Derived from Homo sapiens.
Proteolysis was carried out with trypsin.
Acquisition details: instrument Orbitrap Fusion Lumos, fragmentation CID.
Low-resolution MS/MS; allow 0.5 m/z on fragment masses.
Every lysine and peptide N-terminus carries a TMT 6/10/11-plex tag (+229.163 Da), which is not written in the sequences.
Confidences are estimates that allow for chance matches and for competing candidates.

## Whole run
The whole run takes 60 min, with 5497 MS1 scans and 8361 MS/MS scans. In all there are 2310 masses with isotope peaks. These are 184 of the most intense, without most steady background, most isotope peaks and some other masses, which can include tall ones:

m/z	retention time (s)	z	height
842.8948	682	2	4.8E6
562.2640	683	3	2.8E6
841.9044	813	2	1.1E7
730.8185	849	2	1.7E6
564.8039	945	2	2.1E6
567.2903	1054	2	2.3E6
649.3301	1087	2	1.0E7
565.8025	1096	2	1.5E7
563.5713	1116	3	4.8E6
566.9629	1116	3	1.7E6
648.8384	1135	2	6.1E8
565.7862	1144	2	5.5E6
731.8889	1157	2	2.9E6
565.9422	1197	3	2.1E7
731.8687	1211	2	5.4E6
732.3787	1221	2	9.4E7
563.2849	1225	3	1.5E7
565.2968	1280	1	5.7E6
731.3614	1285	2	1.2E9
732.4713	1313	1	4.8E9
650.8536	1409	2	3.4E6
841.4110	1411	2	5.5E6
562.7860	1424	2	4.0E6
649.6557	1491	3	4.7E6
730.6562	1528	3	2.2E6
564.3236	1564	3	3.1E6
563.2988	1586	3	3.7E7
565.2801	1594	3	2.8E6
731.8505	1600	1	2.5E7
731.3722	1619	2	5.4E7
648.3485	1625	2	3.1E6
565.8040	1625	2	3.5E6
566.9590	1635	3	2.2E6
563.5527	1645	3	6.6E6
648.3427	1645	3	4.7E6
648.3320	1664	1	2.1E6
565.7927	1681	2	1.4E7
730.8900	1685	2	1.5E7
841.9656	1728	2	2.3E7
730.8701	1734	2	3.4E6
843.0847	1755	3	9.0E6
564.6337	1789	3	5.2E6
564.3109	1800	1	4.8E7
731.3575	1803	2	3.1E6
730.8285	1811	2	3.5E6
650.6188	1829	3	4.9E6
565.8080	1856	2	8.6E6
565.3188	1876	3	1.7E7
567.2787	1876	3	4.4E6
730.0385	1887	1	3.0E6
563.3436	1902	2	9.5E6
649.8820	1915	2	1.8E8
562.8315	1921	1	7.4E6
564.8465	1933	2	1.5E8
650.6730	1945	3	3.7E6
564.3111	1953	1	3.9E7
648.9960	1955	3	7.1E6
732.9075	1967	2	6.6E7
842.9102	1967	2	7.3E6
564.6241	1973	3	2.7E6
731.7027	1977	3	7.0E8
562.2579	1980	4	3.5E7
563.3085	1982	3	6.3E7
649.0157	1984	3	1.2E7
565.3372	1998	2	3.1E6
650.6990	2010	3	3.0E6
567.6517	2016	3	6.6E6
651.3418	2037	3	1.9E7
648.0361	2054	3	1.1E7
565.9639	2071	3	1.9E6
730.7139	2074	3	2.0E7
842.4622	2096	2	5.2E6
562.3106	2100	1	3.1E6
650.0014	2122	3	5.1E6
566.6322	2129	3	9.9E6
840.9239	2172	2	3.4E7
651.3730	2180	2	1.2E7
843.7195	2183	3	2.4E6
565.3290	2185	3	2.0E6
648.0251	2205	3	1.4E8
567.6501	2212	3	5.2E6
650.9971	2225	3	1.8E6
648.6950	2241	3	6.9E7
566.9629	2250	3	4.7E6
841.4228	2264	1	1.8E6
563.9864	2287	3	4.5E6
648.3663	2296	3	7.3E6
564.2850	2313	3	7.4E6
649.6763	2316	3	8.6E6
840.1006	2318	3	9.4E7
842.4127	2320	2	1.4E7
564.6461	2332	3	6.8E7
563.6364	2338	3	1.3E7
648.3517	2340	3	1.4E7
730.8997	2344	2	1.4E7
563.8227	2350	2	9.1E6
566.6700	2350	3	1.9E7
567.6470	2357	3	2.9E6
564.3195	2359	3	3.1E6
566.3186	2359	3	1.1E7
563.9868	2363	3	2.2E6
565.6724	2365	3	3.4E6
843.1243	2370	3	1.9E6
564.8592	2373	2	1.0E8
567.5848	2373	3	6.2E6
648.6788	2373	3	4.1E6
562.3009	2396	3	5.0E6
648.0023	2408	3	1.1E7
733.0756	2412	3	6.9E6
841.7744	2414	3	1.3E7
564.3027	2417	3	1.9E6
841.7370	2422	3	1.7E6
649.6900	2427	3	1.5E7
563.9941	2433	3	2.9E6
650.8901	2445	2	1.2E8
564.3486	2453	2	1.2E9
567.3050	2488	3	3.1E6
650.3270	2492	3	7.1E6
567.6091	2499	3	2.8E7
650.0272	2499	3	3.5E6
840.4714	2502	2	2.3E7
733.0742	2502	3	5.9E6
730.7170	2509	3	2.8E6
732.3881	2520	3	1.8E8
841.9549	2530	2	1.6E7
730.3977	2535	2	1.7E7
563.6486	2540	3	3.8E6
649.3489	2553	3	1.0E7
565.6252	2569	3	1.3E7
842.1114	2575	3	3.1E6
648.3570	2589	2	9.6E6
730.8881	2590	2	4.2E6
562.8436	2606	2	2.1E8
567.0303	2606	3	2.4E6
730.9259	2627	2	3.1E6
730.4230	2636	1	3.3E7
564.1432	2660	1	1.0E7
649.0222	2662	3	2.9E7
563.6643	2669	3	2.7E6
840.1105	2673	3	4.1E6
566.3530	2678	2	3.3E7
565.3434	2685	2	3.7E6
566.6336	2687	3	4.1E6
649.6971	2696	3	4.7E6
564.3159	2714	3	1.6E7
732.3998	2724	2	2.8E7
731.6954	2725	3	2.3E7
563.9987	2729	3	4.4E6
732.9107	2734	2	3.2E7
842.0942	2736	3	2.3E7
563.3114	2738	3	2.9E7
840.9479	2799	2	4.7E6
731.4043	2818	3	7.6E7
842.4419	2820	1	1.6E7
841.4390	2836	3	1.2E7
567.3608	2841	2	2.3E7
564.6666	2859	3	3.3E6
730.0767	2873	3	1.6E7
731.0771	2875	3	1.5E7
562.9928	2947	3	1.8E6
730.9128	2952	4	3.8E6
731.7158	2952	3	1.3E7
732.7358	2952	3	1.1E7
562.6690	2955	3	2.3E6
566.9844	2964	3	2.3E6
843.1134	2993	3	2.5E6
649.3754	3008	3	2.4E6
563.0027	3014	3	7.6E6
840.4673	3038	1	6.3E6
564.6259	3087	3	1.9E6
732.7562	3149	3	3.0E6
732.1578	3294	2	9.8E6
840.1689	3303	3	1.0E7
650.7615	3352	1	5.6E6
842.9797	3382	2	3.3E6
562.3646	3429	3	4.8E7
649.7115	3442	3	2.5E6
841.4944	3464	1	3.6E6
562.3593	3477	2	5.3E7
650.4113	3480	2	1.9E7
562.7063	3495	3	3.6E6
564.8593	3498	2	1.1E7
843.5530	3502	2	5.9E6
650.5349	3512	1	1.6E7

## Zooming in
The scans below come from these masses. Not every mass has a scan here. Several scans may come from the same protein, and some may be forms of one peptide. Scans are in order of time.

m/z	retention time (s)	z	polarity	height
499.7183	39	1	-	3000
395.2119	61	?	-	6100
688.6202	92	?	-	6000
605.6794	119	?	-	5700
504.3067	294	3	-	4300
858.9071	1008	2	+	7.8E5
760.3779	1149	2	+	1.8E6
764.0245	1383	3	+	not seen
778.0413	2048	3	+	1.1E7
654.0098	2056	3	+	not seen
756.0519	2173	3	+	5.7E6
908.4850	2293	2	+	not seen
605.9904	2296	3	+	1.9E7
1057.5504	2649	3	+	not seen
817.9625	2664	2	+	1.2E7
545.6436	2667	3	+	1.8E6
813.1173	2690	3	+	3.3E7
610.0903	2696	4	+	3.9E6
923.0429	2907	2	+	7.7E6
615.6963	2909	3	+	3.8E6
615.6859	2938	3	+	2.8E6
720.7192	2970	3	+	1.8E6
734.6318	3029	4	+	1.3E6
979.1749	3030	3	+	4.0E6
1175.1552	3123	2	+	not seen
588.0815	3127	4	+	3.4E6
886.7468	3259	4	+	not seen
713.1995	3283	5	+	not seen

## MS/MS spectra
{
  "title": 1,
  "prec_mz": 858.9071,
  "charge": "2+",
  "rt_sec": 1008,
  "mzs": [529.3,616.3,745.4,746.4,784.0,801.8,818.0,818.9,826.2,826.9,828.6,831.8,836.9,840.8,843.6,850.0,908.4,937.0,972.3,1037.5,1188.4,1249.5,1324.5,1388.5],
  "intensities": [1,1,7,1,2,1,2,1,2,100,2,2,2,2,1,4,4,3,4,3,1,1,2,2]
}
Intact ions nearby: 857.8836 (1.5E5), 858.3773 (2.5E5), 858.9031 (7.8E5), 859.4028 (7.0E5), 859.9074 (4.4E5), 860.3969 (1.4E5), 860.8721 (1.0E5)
Plausible peptides:
#1 VAETDYEM[Oxidation]ETQR	90%
What each peak is: b5+ 745.4, b5+ iso1 746.4, prec-H2O++ 850.0, b6+ 908.4, y7+ 972.3, b7+ 1037.5

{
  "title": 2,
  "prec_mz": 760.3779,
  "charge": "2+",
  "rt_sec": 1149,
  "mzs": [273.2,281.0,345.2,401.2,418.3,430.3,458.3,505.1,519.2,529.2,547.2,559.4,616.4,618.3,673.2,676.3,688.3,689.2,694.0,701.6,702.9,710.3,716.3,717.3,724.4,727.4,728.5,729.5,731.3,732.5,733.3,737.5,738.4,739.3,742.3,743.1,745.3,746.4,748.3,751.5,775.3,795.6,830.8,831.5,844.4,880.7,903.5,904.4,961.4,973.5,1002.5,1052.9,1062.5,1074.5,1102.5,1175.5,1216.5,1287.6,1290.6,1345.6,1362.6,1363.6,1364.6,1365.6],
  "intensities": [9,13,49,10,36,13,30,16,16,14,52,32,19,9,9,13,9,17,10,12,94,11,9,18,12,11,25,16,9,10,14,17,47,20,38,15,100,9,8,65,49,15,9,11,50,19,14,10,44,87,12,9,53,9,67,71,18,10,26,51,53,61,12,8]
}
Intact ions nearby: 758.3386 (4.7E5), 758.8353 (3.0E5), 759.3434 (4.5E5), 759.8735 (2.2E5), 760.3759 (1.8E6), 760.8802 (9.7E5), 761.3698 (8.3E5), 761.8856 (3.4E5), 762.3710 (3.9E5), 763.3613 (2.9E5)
Plausible peptides:
#1 DLTGEVEENER	99%
What each peak is: b1+ 345.2, y3-NH3+ 401.2, y3+ 418.3, a2+ 430.3, b2+ 458.3, y4-H2O+ 529.2, y4+ 547.2, b3+ 559.4, b4+ 616.4, y5+ 676.3, b5-H2O+ 727.4, b5+ 745.3, b5+ iso1 746.4, prec-H2O++ 751.5, y6+ 775.3, b6+ 844.4, y7+ 904.4, y8+ 961.4, b7+ 973.5, y9+ 1062.5, a8+ 1074.5, b8+ 1102.5, y10+ 1175.5, b9+ 1216.5, b10+ 1345.6

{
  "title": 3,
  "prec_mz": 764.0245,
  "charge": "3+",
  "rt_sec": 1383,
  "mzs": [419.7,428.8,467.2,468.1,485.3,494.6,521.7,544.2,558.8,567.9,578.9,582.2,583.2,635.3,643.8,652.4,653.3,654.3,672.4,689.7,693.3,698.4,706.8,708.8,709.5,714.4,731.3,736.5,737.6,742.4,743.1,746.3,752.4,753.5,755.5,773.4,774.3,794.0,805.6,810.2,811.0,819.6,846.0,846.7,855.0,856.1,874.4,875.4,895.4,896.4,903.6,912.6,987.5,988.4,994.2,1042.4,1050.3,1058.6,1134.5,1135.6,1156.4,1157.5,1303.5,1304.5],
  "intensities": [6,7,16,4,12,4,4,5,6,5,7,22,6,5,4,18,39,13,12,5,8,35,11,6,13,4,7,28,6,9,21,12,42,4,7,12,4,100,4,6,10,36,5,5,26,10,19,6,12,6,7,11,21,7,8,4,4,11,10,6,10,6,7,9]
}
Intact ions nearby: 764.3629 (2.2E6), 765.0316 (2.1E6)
Plausible peptides:
#1 DAQQTTLM[Oxidation]NM[Oxidation]EIADYER	99%
What each peak is: y3+ 467.2, y3+ iso1 468.1, y8++ 521.7, b3+ 544.2, b8-H2O++ 558.8, b8++ 567.9, y9++ 578.9, y4+ 582.2, y4+ iso1 583.2, y5-H2O+ 635.3, y10++ 652.4, y5+ 653.3, b4+ 672.4, b10++ 698.4, y11++ 708.8, b5-H2O+ 755.5, b5+ 773.4, b5+ iso1 774.3, b12++ 819.6, b13-H2O++ 846.0, b13++ 855.0, b6+ 874.4, b6+ iso1 875.4, y7+ 895.4, y7+ iso1 896.4, b14++ 912.6, b7+ 987.5, b7+ iso1 988.4, b15++ 994.2, y8+ 1042.4, b16++ 1058.6, b8+ 1134.5, b8+ iso1 1135.6, y9+ 1156.4, y9+ iso1 1157.5, y10+ 1303.5

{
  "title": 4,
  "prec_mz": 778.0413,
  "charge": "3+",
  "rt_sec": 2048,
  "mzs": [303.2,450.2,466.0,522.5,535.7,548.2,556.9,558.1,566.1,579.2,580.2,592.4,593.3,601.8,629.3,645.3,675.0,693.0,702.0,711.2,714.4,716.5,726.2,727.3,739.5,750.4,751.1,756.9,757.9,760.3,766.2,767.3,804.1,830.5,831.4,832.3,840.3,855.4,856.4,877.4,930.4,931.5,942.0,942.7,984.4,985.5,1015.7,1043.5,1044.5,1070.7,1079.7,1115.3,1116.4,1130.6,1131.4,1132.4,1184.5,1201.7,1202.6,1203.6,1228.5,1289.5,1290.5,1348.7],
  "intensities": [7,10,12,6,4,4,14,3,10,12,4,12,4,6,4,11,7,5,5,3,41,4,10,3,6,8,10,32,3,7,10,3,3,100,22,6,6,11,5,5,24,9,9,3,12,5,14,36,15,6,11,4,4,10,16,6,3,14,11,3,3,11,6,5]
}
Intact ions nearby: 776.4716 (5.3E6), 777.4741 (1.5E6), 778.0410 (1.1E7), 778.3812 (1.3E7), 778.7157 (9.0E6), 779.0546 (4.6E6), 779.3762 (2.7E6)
Plausible peptides:
#1 TLNASDVLSAM[Oxidation]EEM[Oxidation]EFQR	99%
What each peak is: y3+ 450.2, b7++ 466.0, b9-H2O++ 556.9, b9++ or y8++ 566.1, y4+ 579.2, y4+ iso1 580.2, b10-H2O++ 592.4, b4+ 629.3, y10++ 645.3, b11++ 675.0, y11++ 702.0, b5+ 716.5, y5+ 726.2, y5+ iso1 727.3, b12++ 739.5, y12++ 751.1, b13++ 804.1, y6+ 855.4, y6+ iso1 856.4, b14++ 877.4, b7+ 930.4, b7+ iso1 931.5, b15++ 942.0, y7+ 984.4, y7+ iso1 985.5, b16++ 1015.7, b8+ 1043.5, b8+ iso1 1044.5, b17++ 1079.7, b9+ 1130.6, y8+ 1131.4, y8+ iso1 1132.4, b10+ 1201.7, b10+ iso1 1202.6, y10+ 1289.5, y10+ iso1 1290.5, b11+ 1348.7

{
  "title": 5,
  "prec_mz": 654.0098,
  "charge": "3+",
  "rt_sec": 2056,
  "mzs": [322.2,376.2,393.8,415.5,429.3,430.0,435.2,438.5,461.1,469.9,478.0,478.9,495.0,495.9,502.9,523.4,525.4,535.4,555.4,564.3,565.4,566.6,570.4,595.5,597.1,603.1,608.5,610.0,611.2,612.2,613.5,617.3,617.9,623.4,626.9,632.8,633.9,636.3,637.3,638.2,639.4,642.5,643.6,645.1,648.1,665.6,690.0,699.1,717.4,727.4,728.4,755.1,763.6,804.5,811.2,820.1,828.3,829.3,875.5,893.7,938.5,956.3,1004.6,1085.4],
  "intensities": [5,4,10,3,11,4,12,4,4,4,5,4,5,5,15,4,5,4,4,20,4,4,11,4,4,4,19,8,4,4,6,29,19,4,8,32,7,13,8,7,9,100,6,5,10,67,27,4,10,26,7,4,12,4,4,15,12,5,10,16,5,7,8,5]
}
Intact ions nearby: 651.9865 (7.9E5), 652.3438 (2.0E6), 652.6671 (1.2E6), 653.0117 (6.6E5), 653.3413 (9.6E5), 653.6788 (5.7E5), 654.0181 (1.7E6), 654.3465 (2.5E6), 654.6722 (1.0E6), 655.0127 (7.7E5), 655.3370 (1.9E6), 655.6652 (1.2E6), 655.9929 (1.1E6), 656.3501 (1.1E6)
Plausible peptides:
#1 QVIFSAEQTYELM[Oxidation]R	99%
What each peak is: y2+ 322.2, a2+ 429.3, y3+ 435.2, b7++ 502.9, y4+ 564.3, y4+ iso1 565.4, b3+ 570.4, b9-H2O++ 608.5, b9++ 617.3, prec-H2O+++ 648.1, b10-H2O++ 690.0, b4+ 717.4, y5+ 727.4, y5+ iso1 728.4, b11++ 763.6, b5+ 804.5, b12++ 820.1, y6+ 828.3, y6+ iso1 829.3, b6+ 875.5, b13++ 893.7, y7+ 956.3, b7+ 1004.6

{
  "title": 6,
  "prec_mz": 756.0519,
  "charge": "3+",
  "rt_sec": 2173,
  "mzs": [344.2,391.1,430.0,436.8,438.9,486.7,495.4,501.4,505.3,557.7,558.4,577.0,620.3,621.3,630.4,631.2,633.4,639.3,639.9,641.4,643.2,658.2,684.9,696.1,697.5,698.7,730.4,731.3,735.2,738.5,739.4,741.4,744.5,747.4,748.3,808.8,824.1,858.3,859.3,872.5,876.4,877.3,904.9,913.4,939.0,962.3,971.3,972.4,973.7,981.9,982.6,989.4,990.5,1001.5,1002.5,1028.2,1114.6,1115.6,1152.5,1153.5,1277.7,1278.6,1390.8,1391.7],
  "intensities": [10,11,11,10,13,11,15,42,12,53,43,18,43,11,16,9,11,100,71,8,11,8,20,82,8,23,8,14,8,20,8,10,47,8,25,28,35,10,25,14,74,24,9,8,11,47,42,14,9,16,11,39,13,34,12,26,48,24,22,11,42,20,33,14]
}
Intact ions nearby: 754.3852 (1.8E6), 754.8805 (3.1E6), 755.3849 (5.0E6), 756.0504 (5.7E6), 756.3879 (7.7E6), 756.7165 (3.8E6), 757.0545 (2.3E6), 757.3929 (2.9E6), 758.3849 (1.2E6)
Plausible peptides:
#1 TLWNQELYIQQDNSER	99%
What each peak is: y3+ 391.1, y7++ 438.9, y8++ 495.4, b6++ 501.4, y4+ 505.3, y9++ 577.0, y5+ 620.3, y5+ iso1 621.3, b3+ 630.4, y10++ 633.4, b8++ 639.3, b9++ 696.1, y6-H2O+ 730.4, y6-NH3+ 731.3, b4+ 744.5, y6+ 748.3, b11++ 824.1, b5+ 872.5, y7+ 876.4, y7+ iso1 877.3, b14++ 981.9, y8+ 989.4, y8+ iso1 990.5, b6+ 1001.5, b6+ iso1 1002.5, b7+ 1114.6, b7+ iso1 1115.6, y9+ 1152.5, y9+ iso1 1153.5, b8+ 1277.7, b8+ iso1 1278.6, b9+ 1390.8, b9+ iso1 1391.7

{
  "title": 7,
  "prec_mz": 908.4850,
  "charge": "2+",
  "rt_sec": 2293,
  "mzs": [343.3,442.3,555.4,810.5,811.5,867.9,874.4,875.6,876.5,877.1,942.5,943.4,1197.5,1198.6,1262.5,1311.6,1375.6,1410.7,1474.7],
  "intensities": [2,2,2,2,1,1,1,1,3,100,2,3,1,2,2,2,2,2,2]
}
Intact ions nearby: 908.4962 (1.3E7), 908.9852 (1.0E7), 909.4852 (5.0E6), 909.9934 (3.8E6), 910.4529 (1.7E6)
Plausible peptides:
#1 IVIGM[Oxidation]DVAASEFYR	90%
What each peak is: b1+ 343.3, b2+ 442.3, b3+ 555.4, y8+ 942.5

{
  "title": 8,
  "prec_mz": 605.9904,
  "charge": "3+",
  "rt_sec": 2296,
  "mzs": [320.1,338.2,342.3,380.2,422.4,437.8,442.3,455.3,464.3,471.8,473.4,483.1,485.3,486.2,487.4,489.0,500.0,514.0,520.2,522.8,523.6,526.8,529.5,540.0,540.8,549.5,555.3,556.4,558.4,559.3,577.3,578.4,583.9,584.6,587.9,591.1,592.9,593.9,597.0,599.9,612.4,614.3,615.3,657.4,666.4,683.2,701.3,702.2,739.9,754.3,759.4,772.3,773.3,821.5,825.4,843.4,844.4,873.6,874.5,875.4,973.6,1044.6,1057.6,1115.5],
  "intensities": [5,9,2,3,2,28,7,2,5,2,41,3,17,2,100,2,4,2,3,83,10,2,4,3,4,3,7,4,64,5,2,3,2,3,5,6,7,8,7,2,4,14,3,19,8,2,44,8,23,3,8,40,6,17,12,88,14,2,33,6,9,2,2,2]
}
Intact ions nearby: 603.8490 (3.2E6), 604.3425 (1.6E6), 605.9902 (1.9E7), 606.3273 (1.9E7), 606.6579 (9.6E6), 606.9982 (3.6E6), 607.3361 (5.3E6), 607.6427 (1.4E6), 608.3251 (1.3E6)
Plausible peptides:
#1 IVIGM[Oxidation]DVAASEFYR	99%
What each peak is: y2+ 338.2, b6++ 437.8, b2+ 442.3, y8++ 471.8, y3+ 485.3, y3+ iso1 486.2, b7++ 487.4, b8++ 522.8, y9++ 529.5, b3+ 555.3, b9++ 558.4, b10-H2O++ 592.9, y10-H2O++ 593.9, b4+ 612.4, y4+ 614.3, y4+ iso1 615.3, b11-H2O++ 657.4, b11++ 666.4, y5+ 701.3, y5+ iso1 702.2, b12++ 739.9, b5+ 759.4, y6+ 772.3, y6+ iso1 773.3, b13++ 821.5, y7-H2O+ 825.4, y7+ 843.4, y7+ iso1 844.4, b6+ 874.5, b6+ iso1 875.4, b7+ 973.6, b8+ 1044.6

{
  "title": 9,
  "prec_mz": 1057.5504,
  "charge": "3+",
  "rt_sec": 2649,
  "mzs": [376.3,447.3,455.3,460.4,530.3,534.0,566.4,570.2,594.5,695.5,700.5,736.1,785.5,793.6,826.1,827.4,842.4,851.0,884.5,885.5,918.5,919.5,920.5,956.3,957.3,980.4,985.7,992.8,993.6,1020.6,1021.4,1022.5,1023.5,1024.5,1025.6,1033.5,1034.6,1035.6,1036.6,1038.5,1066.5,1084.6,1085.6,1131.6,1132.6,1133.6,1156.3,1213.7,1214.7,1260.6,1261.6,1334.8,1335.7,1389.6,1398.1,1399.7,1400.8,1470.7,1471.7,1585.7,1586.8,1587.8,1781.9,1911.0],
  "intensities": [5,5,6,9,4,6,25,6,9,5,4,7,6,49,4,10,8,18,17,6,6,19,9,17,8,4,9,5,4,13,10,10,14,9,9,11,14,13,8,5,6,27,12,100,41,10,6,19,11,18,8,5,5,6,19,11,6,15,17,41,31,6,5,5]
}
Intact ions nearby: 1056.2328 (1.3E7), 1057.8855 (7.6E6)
Plausible peptides:
#1 VWGNVVTVEWADPVEEPDPEVM[Oxidation]AK	99%
What each peak is: y1+ 376.3, y2+ 447.3, y6++ 460.4, y8++ 566.4, y3+ 594.5, y10++ 695.5, b10++ 700.5, b5+ 785.5, y12++ or b12++ 793.6, y13++ 851.0, b6+ 884.5, b6+ iso1 885.5, y6+ 919.5, y6+ iso1 920.5, b15++ 956.3, b7+ 985.7, b16++ 1020.6, y7+ 1034.6, b8-H2O+ 1066.5, b8+ 1084.6, b8+ iso1 1085.6, y8+ 1131.6, y8+ iso1 1132.6, b9+ 1213.7, b9+ iso1 1214.7, y9+ 1260.6, y9+ iso1 1261.6, y10+ 1389.6, b23++ 1398.1, b10+ 1399.7, b10+ iso1 1400.8, b11+ 1470.7, y11-NH3+ 1471.7, y12+ or b12+ 1585.7, b14+ 1781.9, b15+ 1911.0

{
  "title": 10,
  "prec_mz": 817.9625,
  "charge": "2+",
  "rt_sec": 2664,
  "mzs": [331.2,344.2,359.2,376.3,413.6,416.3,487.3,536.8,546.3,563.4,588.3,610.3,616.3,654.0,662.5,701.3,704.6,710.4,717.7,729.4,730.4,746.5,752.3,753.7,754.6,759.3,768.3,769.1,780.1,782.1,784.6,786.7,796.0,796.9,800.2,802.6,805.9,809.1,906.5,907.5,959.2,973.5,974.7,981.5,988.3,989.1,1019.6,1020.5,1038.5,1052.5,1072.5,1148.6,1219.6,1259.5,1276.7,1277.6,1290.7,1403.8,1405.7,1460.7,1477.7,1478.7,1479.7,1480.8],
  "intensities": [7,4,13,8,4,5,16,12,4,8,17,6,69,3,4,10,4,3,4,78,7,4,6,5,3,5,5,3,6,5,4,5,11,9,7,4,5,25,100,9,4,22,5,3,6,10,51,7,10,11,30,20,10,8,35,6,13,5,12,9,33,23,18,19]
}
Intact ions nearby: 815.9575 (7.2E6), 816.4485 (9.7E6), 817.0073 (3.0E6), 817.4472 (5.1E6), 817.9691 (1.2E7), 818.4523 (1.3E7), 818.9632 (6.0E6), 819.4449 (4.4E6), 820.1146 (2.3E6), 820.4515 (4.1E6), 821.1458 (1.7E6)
Plausible peptides:
#1 EQEIPFVFALGR	99%
What each peak is: a1+ 331.2, b1+ 359.2, y4+ 416.3, b2+ 487.3, y5-NH3+ 546.3, y5+ 563.4, a3+ 588.3, b3+ 616.3, y6+ 662.5, a4+ 701.3, b4+ 729.4, b4+ iso1 730.4, prec-H2O++ 809.1, y8+ 906.5, y8+ iso1 907.5, b6+ 973.5, y9+ 1019.6, y9+ iso1 1020.5, b7+ 1072.5, y10+ 1148.6, b8+ 1219.6, y11+ 1276.7, y11+ iso1 1277.6, b9+ 1290.7, b10+ 1403.8, b11+ 1460.7

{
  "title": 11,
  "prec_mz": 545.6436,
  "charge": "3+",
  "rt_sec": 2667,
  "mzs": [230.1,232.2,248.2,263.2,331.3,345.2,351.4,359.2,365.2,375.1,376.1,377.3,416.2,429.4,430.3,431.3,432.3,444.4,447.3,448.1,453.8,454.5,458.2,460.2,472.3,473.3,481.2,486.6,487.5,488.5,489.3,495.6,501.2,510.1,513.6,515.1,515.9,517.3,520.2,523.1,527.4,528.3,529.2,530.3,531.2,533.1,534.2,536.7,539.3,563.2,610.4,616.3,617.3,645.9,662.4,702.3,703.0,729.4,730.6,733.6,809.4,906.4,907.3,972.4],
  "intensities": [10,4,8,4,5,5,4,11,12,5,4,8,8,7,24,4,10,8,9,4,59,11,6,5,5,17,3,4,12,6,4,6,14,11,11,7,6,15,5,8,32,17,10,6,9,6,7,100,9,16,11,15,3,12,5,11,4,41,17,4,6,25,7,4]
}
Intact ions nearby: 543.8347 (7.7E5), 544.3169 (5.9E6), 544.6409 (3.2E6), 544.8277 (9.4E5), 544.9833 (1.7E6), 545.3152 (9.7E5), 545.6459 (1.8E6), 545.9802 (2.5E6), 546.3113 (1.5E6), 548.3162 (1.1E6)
Same neutral mass as scan 10, at another charge and at about the same time. Recurring here: that scan's b1+, b3+, b4+, y4+, y5+, y6+ and y8+.
Plausible peptides:
#1 EQEIPFVFALGR	99%
What each peak is: y2+ 232.2, a1+ 331.3, y3+ 345.2, b1+ 359.2, y4+ 416.2, y8++ 453.8, b6++ 487.5, b7++ 536.7, y5+ 563.2, b8++ 610.4, b3+ 616.3, b3+ iso1 617.3, b9++ 645.9, y6+ 662.4, b10++ 702.3, b4+ 729.4, b4+ iso1 730.6, y8+ 906.4, y8+ iso1 907.3

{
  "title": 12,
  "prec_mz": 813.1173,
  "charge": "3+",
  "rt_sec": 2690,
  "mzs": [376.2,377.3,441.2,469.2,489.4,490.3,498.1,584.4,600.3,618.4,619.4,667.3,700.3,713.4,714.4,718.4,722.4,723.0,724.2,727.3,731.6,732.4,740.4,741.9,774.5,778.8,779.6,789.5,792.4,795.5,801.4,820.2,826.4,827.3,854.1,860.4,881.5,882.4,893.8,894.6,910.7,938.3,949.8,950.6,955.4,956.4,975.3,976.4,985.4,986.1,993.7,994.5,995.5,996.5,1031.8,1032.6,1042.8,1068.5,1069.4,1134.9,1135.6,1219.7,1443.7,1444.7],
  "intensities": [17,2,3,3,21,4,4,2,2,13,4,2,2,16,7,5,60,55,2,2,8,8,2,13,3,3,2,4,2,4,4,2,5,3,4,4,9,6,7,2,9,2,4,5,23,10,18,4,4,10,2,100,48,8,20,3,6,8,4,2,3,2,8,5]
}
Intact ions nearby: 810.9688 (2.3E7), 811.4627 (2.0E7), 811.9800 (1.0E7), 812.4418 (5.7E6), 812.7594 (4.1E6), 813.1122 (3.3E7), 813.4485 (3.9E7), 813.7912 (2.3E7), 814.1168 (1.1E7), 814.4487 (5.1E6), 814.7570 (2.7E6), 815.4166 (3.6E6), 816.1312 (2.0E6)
Plausible peptides:
#1 VLFEYIPQNEDELELK	99%
What each peak is: y1+ 376.2, y1+ iso1 377.3, y2+ 489.4, y2+ iso1 490.3, y3+ 618.4, y3+ iso1 619.4, b9++ 667.3, b4-H2O+ 700.3, y4-H2O+ or y10-H2O++ 713.4, b4+ 718.4, y10++ 722.4, y4+ 731.6, b11++ 789.5, b12++ 854.1, b5+ 881.5, b5+ iso1 882.4, b13++ 910.7, b14++ 975.3, b6+ 994.5, b6+ iso1 995.5, b15++ 1031.8, b8+ 1219.7, y10+ 1443.7, y10+ iso1 1444.7

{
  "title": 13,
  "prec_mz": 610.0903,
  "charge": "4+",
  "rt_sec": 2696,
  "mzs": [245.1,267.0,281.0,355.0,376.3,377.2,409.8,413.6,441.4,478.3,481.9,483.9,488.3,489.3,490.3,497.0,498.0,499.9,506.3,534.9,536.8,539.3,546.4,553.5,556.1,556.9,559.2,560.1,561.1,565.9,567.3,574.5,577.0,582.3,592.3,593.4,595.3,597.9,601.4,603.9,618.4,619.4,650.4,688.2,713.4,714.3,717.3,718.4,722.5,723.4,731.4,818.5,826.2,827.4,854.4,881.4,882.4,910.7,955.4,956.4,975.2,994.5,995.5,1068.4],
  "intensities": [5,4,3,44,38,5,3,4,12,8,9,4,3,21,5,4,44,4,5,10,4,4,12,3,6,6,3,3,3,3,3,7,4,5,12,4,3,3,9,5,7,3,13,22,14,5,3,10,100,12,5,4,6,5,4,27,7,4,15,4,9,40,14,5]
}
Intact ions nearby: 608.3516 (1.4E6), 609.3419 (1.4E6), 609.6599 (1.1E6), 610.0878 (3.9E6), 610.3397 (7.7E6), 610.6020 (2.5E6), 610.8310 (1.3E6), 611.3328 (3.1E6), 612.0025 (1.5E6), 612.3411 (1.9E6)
The same neutral mass as scan 12, in a different charge state and at about the same time. The peaks in common include scan 12's b5+, b6+, b14++, y1+, y2+, y3+, y4+ and y10++.
Plausible peptides:
#1 VLFEYIPQNEDELELK	99%
What each peak is: y2++ 245.1, y1+ 376.3, y1+ iso1 377.2, b5++ 441.4, y6++ 488.3, y2+ 489.3, y2+ iso1 490.3, b6++ 498.0, b7++ 546.4, y3+ 618.4, y3+ iso1 619.4, y10-H2O++ or y4-H2O+ 713.4, b4+ 718.4, y10++ 722.5, y4+ 731.4, b5+ 881.4, b5+ iso1 882.4, b14++ 975.2, b6+ 994.5, b6+ iso1 995.5

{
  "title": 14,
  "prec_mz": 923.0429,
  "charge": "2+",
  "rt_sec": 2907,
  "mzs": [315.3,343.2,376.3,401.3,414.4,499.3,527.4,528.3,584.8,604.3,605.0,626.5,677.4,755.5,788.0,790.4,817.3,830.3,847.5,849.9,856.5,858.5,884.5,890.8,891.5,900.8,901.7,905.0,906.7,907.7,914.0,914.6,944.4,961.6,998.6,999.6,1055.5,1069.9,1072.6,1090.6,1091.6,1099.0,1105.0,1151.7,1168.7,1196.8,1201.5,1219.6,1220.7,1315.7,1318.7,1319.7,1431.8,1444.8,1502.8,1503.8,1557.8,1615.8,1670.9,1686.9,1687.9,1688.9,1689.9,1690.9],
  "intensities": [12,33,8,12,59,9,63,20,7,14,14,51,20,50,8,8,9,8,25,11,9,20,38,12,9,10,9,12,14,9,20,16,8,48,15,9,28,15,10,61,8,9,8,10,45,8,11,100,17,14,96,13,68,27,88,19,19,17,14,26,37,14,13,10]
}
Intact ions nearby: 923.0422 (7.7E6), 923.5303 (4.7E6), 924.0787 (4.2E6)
Plausible peptides:
#1 LALVEENGIFELLR	99%
What each peak is: a1+ 315.3, b1+ 343.2, y3+ 401.3, b2+ 414.4, a3+ 499.3, b3+ 527.4, b3+ iso1 528.3, b4+ 626.5, y5+ 677.4, b5+ 755.5, y6+ 790.4, y7-NH3+ 830.3, y7+ 847.5, a6+ 856.5, b6+ 884.5, prec-H2O++ 914.0, y8-NH3+ 944.4, y8+ 961.6, b7+ 998.6, b7+ iso1 999.6, b8+ 1055.5, y9-H2O+ 1072.6, y9+ 1090.6, y9+ iso1 1091.6, b9-NH3+ 1151.7, b9+ 1168.7, y10-H2O+ 1201.5, y10+ 1219.6, y10+ iso1 1220.7, b10+ 1315.7, y11+ 1318.7, y11+ iso1 1319.7, y12+ 1431.8, b11+ 1444.8, y13+ 1502.8, y13+ iso1 1503.8, b12+ 1557.8, b13+ 1670.9

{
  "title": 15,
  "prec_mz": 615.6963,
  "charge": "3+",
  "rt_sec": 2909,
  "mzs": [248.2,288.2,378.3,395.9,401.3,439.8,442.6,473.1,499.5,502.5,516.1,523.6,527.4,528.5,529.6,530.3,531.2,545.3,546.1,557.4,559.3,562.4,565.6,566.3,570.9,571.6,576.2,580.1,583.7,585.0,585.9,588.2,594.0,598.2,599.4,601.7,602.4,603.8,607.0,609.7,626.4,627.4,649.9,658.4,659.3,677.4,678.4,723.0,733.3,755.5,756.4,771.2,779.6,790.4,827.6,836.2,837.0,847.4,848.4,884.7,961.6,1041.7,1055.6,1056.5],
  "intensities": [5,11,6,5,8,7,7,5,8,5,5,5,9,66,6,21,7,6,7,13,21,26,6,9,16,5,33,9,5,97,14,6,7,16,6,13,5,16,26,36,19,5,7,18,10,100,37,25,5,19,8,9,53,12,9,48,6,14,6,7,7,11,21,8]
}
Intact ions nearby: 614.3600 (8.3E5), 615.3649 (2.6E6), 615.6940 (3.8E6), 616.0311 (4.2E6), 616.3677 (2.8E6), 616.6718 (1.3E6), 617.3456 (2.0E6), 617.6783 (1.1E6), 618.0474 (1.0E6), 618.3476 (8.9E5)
The same neutral mass as scan 14, at another charge and at about the same time. Recurring here: scan 14's b5+, b6+, b8+, y3+, y5+, y6+, y7+ and y8+.
Plausible peptides:
#1 LALVEENGIFELLR	99%
What each peak is: y2+ 288.2, y6++ 395.9, y3+ 401.3, b3+ 527.4, b8++ 528.5, y4+ 530.3, y4+ iso1 531.2, b9++ 585.0, prec-H2O+++ 609.7, b4+ 626.4, b4+ iso1 627.4, b10++ 658.4, y5+ 677.4, y5+ iso1 678.4, b11++ 723.0, b5+ 755.5, b5+ iso1 756.4, b12++ 779.6, y6+ 790.4, b13++ 836.2, y7+ 847.4, y7+ iso1 848.4, b6+ 884.7, y8+ 961.6, b8+ 1055.6, b8+ iso1 1056.5

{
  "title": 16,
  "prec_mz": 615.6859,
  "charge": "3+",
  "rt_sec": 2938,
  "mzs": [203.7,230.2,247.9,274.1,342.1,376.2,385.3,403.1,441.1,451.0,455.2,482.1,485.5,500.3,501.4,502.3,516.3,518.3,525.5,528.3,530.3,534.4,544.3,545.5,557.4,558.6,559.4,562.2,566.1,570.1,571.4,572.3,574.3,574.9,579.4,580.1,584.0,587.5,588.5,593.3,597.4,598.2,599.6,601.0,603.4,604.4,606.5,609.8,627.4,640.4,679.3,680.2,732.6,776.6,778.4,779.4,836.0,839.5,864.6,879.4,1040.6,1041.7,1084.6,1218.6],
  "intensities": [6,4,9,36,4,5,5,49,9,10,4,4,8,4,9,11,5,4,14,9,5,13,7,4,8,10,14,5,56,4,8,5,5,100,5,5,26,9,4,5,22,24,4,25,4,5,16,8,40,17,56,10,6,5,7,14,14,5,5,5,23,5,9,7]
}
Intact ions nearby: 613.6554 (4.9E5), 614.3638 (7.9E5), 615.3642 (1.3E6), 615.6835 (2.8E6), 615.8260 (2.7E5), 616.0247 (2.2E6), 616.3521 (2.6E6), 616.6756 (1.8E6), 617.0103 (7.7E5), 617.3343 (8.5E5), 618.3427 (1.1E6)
Plausible peptides:
#1 GQLVPLETVLDM[Dioxidation]LR	90%
What each peak is: y3+ 451.0, a3+ 500.3, b8-H2O++ 525.5, b3+ 528.3, b8++ 534.4, y4+ 566.1, b9-H2O++ 574.9, b9++ 584.0, b4+ 627.4, b10++ 640.4, y5+ 679.3, y5+ iso1 680.2, y6+ 778.4, b12++ 779.4, b13++ 836.0, y7+ 879.4, y10+ 1218.6

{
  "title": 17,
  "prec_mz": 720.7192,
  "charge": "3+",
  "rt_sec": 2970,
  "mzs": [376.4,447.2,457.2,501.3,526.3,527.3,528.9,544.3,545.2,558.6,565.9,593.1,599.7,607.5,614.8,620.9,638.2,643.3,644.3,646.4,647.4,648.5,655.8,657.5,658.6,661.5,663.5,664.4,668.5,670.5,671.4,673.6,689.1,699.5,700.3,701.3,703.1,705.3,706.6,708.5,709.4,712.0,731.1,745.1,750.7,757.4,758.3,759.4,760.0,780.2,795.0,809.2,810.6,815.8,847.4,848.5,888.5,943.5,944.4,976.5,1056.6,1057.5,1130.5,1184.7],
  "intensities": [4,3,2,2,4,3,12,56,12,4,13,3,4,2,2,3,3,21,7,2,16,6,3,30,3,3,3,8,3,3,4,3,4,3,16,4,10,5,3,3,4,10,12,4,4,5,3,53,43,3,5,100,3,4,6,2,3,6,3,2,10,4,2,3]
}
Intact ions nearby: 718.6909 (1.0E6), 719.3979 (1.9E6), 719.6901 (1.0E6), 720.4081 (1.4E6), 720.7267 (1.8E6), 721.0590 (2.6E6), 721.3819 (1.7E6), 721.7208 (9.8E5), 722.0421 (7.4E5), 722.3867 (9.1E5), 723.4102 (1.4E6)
Plausible peptides:
#1 LALTEWLQEFGVPHQY	99%
What each peak is: y3+ 447.2, b7++ 528.9, y4+ 544.3, y4+ iso1 545.2, y5+ 643.3, y5+ iso1 644.3, b9++ 657.5, y6+ 700.3, y6+ iso1 701.3, b10++ 731.1, b5+ 757.4, b5+ iso1 758.3, b11++ 759.4, b12++ 809.2, y7+ 847.4, b6+ 943.5, b6+ iso1 944.4, y8+ 976.5, b7+ 1056.6, b7+ iso1 1057.5, b8+ 1184.7

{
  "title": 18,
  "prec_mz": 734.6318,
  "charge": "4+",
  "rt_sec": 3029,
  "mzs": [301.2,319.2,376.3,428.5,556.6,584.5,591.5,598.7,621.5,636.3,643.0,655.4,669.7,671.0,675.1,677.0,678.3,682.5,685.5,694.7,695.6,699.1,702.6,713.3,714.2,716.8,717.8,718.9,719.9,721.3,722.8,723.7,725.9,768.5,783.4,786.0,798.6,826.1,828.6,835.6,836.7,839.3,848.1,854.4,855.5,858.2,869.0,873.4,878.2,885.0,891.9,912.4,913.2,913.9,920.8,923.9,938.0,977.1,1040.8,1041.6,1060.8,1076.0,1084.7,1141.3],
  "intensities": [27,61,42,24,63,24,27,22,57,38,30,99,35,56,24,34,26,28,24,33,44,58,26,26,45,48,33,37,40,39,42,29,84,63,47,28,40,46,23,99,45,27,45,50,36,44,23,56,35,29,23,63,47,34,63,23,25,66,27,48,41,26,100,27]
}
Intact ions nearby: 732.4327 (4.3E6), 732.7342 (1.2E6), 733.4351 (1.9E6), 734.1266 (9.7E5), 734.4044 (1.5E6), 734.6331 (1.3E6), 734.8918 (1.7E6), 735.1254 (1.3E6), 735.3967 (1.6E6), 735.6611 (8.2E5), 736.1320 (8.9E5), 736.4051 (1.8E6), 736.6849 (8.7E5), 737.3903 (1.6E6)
Plausible peptides:
#1 APGTVLSQEEVEGELAELAM[Oxidation]GFLGSR	99%
What each peak is: b1+ 301.2, y3+ 319.2, b7++ 428.5, y11++ 584.5, y6+ 636.3, b5+ 655.4, b6+ 768.5, y7+ 783.4, y15++ 798.6, b14++ 828.6, y16++ 848.1, y8+ 854.4, b15++ 885.0, y17++ 912.4, y18++ 977.1, y20++ 1084.7, y21++ 1141.3

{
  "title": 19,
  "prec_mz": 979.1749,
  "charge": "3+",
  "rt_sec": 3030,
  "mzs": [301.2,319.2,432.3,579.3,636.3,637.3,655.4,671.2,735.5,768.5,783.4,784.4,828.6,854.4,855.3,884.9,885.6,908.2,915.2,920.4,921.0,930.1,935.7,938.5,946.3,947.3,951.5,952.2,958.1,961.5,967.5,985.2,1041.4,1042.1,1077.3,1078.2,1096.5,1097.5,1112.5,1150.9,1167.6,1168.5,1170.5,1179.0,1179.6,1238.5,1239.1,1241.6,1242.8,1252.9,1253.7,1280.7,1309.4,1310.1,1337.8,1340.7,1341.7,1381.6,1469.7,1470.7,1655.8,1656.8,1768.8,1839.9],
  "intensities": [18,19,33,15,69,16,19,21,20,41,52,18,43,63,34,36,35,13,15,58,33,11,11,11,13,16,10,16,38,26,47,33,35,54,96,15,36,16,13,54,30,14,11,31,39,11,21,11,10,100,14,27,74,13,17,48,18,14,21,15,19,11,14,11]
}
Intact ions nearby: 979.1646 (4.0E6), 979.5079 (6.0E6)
The same neutral mass as scan 18, at another charge and at about the same time. Shared peaks include scan 18's b5+, b6+, b14++, b15++, y3+, y6+, y7+ and y8+.
Plausible peptides:
#1 APGTVLSQEEVEGELAELAM[Oxidation]GFLGSR	99%
What each peak is: b1+ 301.2, y3+ 319.2, y4+ 432.3, y5+ 579.3, y6+ 636.3, y6+ iso1 637.3, b5+ 655.4, b12++ 735.5, b6+ 768.5, y7+ 783.4, y7+ iso1 784.4, b14++ 828.6, y8+ 854.4, y8+ iso1 855.3, b15++ 884.9, b16++ 920.4, y9+ 967.5, b17++ 985.2, b18++ or y19++ 1041.4, b19++ 1077.3, y10+ 1096.5, y10+ iso1 1097.5, b9+ 1112.5, b20++ 1150.9, y11+ 1167.6, y11+ iso1 1168.5, b21++ 1179.0, b10+ or y23++ 1241.6, b22++ 1252.9, y12+ 1280.7, b23++ 1309.4, b24++ 1337.8, b11+ 1340.7, b11+ iso1 1341.7, b25++ 1381.6, b12+ 1469.7, b12+ iso1 1470.7, b14+ 1655.8, b14+ iso1 1656.8, b15+ 1768.8, b16+ 1839.9

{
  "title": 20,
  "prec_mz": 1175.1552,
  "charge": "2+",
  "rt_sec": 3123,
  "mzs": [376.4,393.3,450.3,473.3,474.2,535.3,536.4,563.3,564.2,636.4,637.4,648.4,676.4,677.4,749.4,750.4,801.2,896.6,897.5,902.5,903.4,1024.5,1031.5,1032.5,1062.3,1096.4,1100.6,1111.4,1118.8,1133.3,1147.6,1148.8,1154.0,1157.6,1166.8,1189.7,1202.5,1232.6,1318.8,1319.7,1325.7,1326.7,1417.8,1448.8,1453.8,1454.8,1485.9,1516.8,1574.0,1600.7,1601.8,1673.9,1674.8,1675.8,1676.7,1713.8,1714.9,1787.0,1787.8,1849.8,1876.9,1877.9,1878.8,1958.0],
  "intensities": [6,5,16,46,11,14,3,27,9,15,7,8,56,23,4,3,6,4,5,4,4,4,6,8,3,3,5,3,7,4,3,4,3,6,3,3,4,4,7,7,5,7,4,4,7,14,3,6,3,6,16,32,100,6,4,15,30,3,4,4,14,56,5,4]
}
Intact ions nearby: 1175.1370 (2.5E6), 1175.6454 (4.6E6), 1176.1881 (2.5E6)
Plausible peptides:
#1 YGLIPEEFFQFLYPK	99%
What each peak is: y1+ 376.4, b1+ 393.3, b2+ 450.3, y2+ 473.3, y2+ iso1 474.2, a3+ 535.3, b3+ 563.3, b3+ iso1 564.2, y3+ 636.4, y3+ iso1 637.4, a4+ 648.4, b4+ 676.4, b4+ iso1 677.4, y4+ 749.4, y5+ 896.6, b6+ 902.5, y6+ 1024.5, b7+ 1031.5, y8+ 1318.8, y8+ iso1 1319.7, b9+ 1325.7, b10+ 1453.8, b11+ 1600.7, y11+ 1673.9, b12+ 1713.8, y12+ 1787.0, b13+ 1876.9

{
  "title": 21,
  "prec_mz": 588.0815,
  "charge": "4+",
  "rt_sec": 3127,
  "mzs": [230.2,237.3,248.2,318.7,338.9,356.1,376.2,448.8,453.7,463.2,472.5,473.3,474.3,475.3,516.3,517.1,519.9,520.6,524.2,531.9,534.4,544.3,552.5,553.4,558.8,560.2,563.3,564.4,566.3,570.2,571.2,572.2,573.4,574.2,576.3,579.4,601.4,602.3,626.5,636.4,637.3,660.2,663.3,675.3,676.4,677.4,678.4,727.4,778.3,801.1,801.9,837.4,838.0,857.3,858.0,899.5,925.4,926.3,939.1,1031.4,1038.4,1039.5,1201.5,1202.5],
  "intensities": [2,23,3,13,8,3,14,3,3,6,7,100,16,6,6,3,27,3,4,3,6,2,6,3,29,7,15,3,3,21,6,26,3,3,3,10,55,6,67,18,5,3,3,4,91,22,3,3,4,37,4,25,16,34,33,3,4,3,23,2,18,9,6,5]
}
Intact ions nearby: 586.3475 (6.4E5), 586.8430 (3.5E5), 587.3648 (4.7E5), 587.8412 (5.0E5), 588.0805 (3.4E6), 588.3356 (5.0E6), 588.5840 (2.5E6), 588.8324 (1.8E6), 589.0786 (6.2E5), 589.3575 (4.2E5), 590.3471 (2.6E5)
The same neutral mass as scan 20, in a different charge state and at about the same time. Recurring here: that scan's b3+, b4+, b7+, y1+, y2+ and y3+.
Plausible peptides:
#1 YGLIPEEFFQFLYPK	99%
What each peak is: y2++ 237.3, y3++ 318.7, b4++ 338.9, y1+ 376.2, y5++ 448.8, y2+ 473.3, y2+ iso1 474.3, b7++ 516.3, b3+ 563.3, b3+ iso1 564.4, y3+ 636.4, y3+ iso1 637.3, b4+ 676.4, b4+ iso1 677.4, b10++ 727.4, b11++ 801.1, y11++ 837.4, b12++ 857.3, b13++ 939.1, b7+ 1031.4

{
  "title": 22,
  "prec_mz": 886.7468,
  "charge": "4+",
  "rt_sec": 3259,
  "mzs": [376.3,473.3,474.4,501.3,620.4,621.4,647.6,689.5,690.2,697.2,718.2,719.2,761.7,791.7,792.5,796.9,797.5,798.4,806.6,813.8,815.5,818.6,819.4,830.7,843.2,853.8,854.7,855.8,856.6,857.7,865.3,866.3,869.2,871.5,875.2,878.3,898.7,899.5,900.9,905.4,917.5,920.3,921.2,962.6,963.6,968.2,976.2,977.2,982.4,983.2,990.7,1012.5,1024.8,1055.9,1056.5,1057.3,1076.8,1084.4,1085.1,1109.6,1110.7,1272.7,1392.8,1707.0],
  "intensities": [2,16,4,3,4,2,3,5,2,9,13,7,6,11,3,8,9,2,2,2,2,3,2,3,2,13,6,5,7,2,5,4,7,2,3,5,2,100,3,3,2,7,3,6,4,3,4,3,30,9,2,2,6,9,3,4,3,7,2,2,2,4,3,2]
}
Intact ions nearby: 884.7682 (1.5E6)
Plausible peptides:
#1 GLIDGVVEAD[Dehydrated]LVEALQEFGPISYVVVM[Oxidation]PK	45%
#2 GLID[Dehydrated]GVVEADLVEALQEFGPISYVVVM[Oxidation]PK	30%
#3 another sequence or form	25%
Positional isomers that this scan does not fully resolve.
What each peak is (best match): y1+ 376.3, y2+ 473.3, y2+ iso1 474.4, y3+ 620.4, y3+ iso1 621.4, y10++ 689.5, b12++ 697.2, y11++ 718.2, y12++ 791.7, b14++ 796.9, y5+ 818.6, b15++ 853.8, y6-H2O+ 899.5, y14++ 920.3, b17++ 982.4, b8+ 1012.5, b18++ 1055.9, y17++ 1076.8, b12+ 1392.8

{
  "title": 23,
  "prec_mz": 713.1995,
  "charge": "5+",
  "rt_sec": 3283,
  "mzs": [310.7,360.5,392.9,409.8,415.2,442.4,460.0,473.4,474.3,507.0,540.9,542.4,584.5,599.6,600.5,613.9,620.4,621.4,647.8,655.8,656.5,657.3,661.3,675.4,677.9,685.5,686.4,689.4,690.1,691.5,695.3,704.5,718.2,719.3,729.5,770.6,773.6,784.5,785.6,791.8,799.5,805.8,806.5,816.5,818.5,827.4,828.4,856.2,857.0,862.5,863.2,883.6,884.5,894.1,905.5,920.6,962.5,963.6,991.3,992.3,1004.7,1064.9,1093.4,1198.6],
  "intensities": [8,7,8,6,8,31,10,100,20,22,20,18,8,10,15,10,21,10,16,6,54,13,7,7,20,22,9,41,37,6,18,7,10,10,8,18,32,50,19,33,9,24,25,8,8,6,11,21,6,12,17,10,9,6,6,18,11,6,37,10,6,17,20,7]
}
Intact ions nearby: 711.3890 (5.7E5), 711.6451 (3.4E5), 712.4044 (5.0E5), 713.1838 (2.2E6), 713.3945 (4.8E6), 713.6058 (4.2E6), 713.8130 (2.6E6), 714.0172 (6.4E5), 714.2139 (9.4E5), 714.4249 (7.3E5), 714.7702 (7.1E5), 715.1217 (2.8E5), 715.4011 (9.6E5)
Plausible peptides:
#1 GLIDGVVEADLVEALQEFGPISYVVVM[Oxidation]PK	99%
What each peak is: y3++ 310.7, y4++ 360.5, y5++ 409.8, b7++ 442.4, y2+ 473.4, y2+ iso1 474.3, y7++ 540.9, y8++ 584.5, y3+ 620.4, y3+ iso1 621.4, b11++ 656.5, b5+ 685.5, b5+ iso1 686.4, y10++ 689.4, y11++ 718.2, b6+ 784.5, b6+ iso1 785.6, y12++ 791.8, b14++ 805.8, y5+ 818.5, y13++ 856.2, b15++ 862.5, b7+ 883.6, b17++ 991.3, b18++ 1064.9, b19++ 1093.4

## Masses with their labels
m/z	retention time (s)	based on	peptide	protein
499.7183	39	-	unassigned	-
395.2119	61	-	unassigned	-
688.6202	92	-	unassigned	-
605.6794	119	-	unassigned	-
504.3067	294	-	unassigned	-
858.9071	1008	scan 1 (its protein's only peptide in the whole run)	VAETDYEM[Oxidation]ETQR	NF1 (rests on one peptide)
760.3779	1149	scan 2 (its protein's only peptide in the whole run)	DLTGEVEENER	SYNRG (rests on one peptide)
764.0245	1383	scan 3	DAQQTTLM[Oxidation]NM[Oxidation]EIADYER	GCC2
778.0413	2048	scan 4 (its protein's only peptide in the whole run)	TLNASDVLSAM[Oxidation]EEM[Oxidation]EFQR	POLE3 (rests on one peptide)
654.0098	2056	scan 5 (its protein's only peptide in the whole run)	QVIFSAEQTYELM[Oxidation]R	NUP85 (rests on one peptide)
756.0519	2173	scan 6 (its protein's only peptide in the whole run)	TLWNQELYIQQDNSER	GPKOW (rests on one peptide)
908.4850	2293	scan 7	IVIGM[Oxidation]DVAASEFYR	ENO2
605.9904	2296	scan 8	IVIGM[Oxidation]DVAASEFYR	ENO2
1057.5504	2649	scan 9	VWGNVVTVEWADPVEEPDPEVM[Oxidation]AK	HNRNPR
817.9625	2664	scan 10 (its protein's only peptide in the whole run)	EQEIPFVFALGR	SECISBP2L (rests on one peptide)
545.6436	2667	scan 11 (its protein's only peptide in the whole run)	EQEIPFVFALGR	SECISBP2L (rests on one peptide)
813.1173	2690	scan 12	VLFEYIPQNEDELELK	CD2AP
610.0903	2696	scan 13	VLFEYIPQNEDELELK	CD2AP
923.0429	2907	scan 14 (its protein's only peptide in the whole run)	LALVEENGIFELLR	PKP3 (rests on one peptide)
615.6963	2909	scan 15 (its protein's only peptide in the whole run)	LALVEENGIFELLR	PKP3 (rests on one peptide)
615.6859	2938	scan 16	GQLVPLETVLDM[Dioxidation]LR	AK1
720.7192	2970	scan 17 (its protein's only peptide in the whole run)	LALTEWLQEFGVPHQY	OGA (rests on one peptide)
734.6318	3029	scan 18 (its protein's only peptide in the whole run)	APGTVLSQEEVEGELAELAM[Oxidation]GFLGSR	PPM1F (rests on one peptide)
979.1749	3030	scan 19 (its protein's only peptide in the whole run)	APGTVLSQEEVEGELAELAM[Oxidation]GFLGSR	PPM1F (rests on one peptide)
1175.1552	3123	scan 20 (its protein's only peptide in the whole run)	YGLIPEEFFQFLYPK	ATP5PB (rests on one peptide)
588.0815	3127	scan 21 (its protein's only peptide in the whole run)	YGLIPEEFFQFLYPK	ATP5PB (rests on one peptide)
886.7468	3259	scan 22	GLIDGVVEAD[Dehydrated]LVEALQEFGPISYVVVM[Oxidation]PK (only a guess)	HNRNPL, if the peptide is right
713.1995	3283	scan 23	GLIDGVVEADLVEALQEFGPISYVVVM[Oxidation]PK	HNRNPL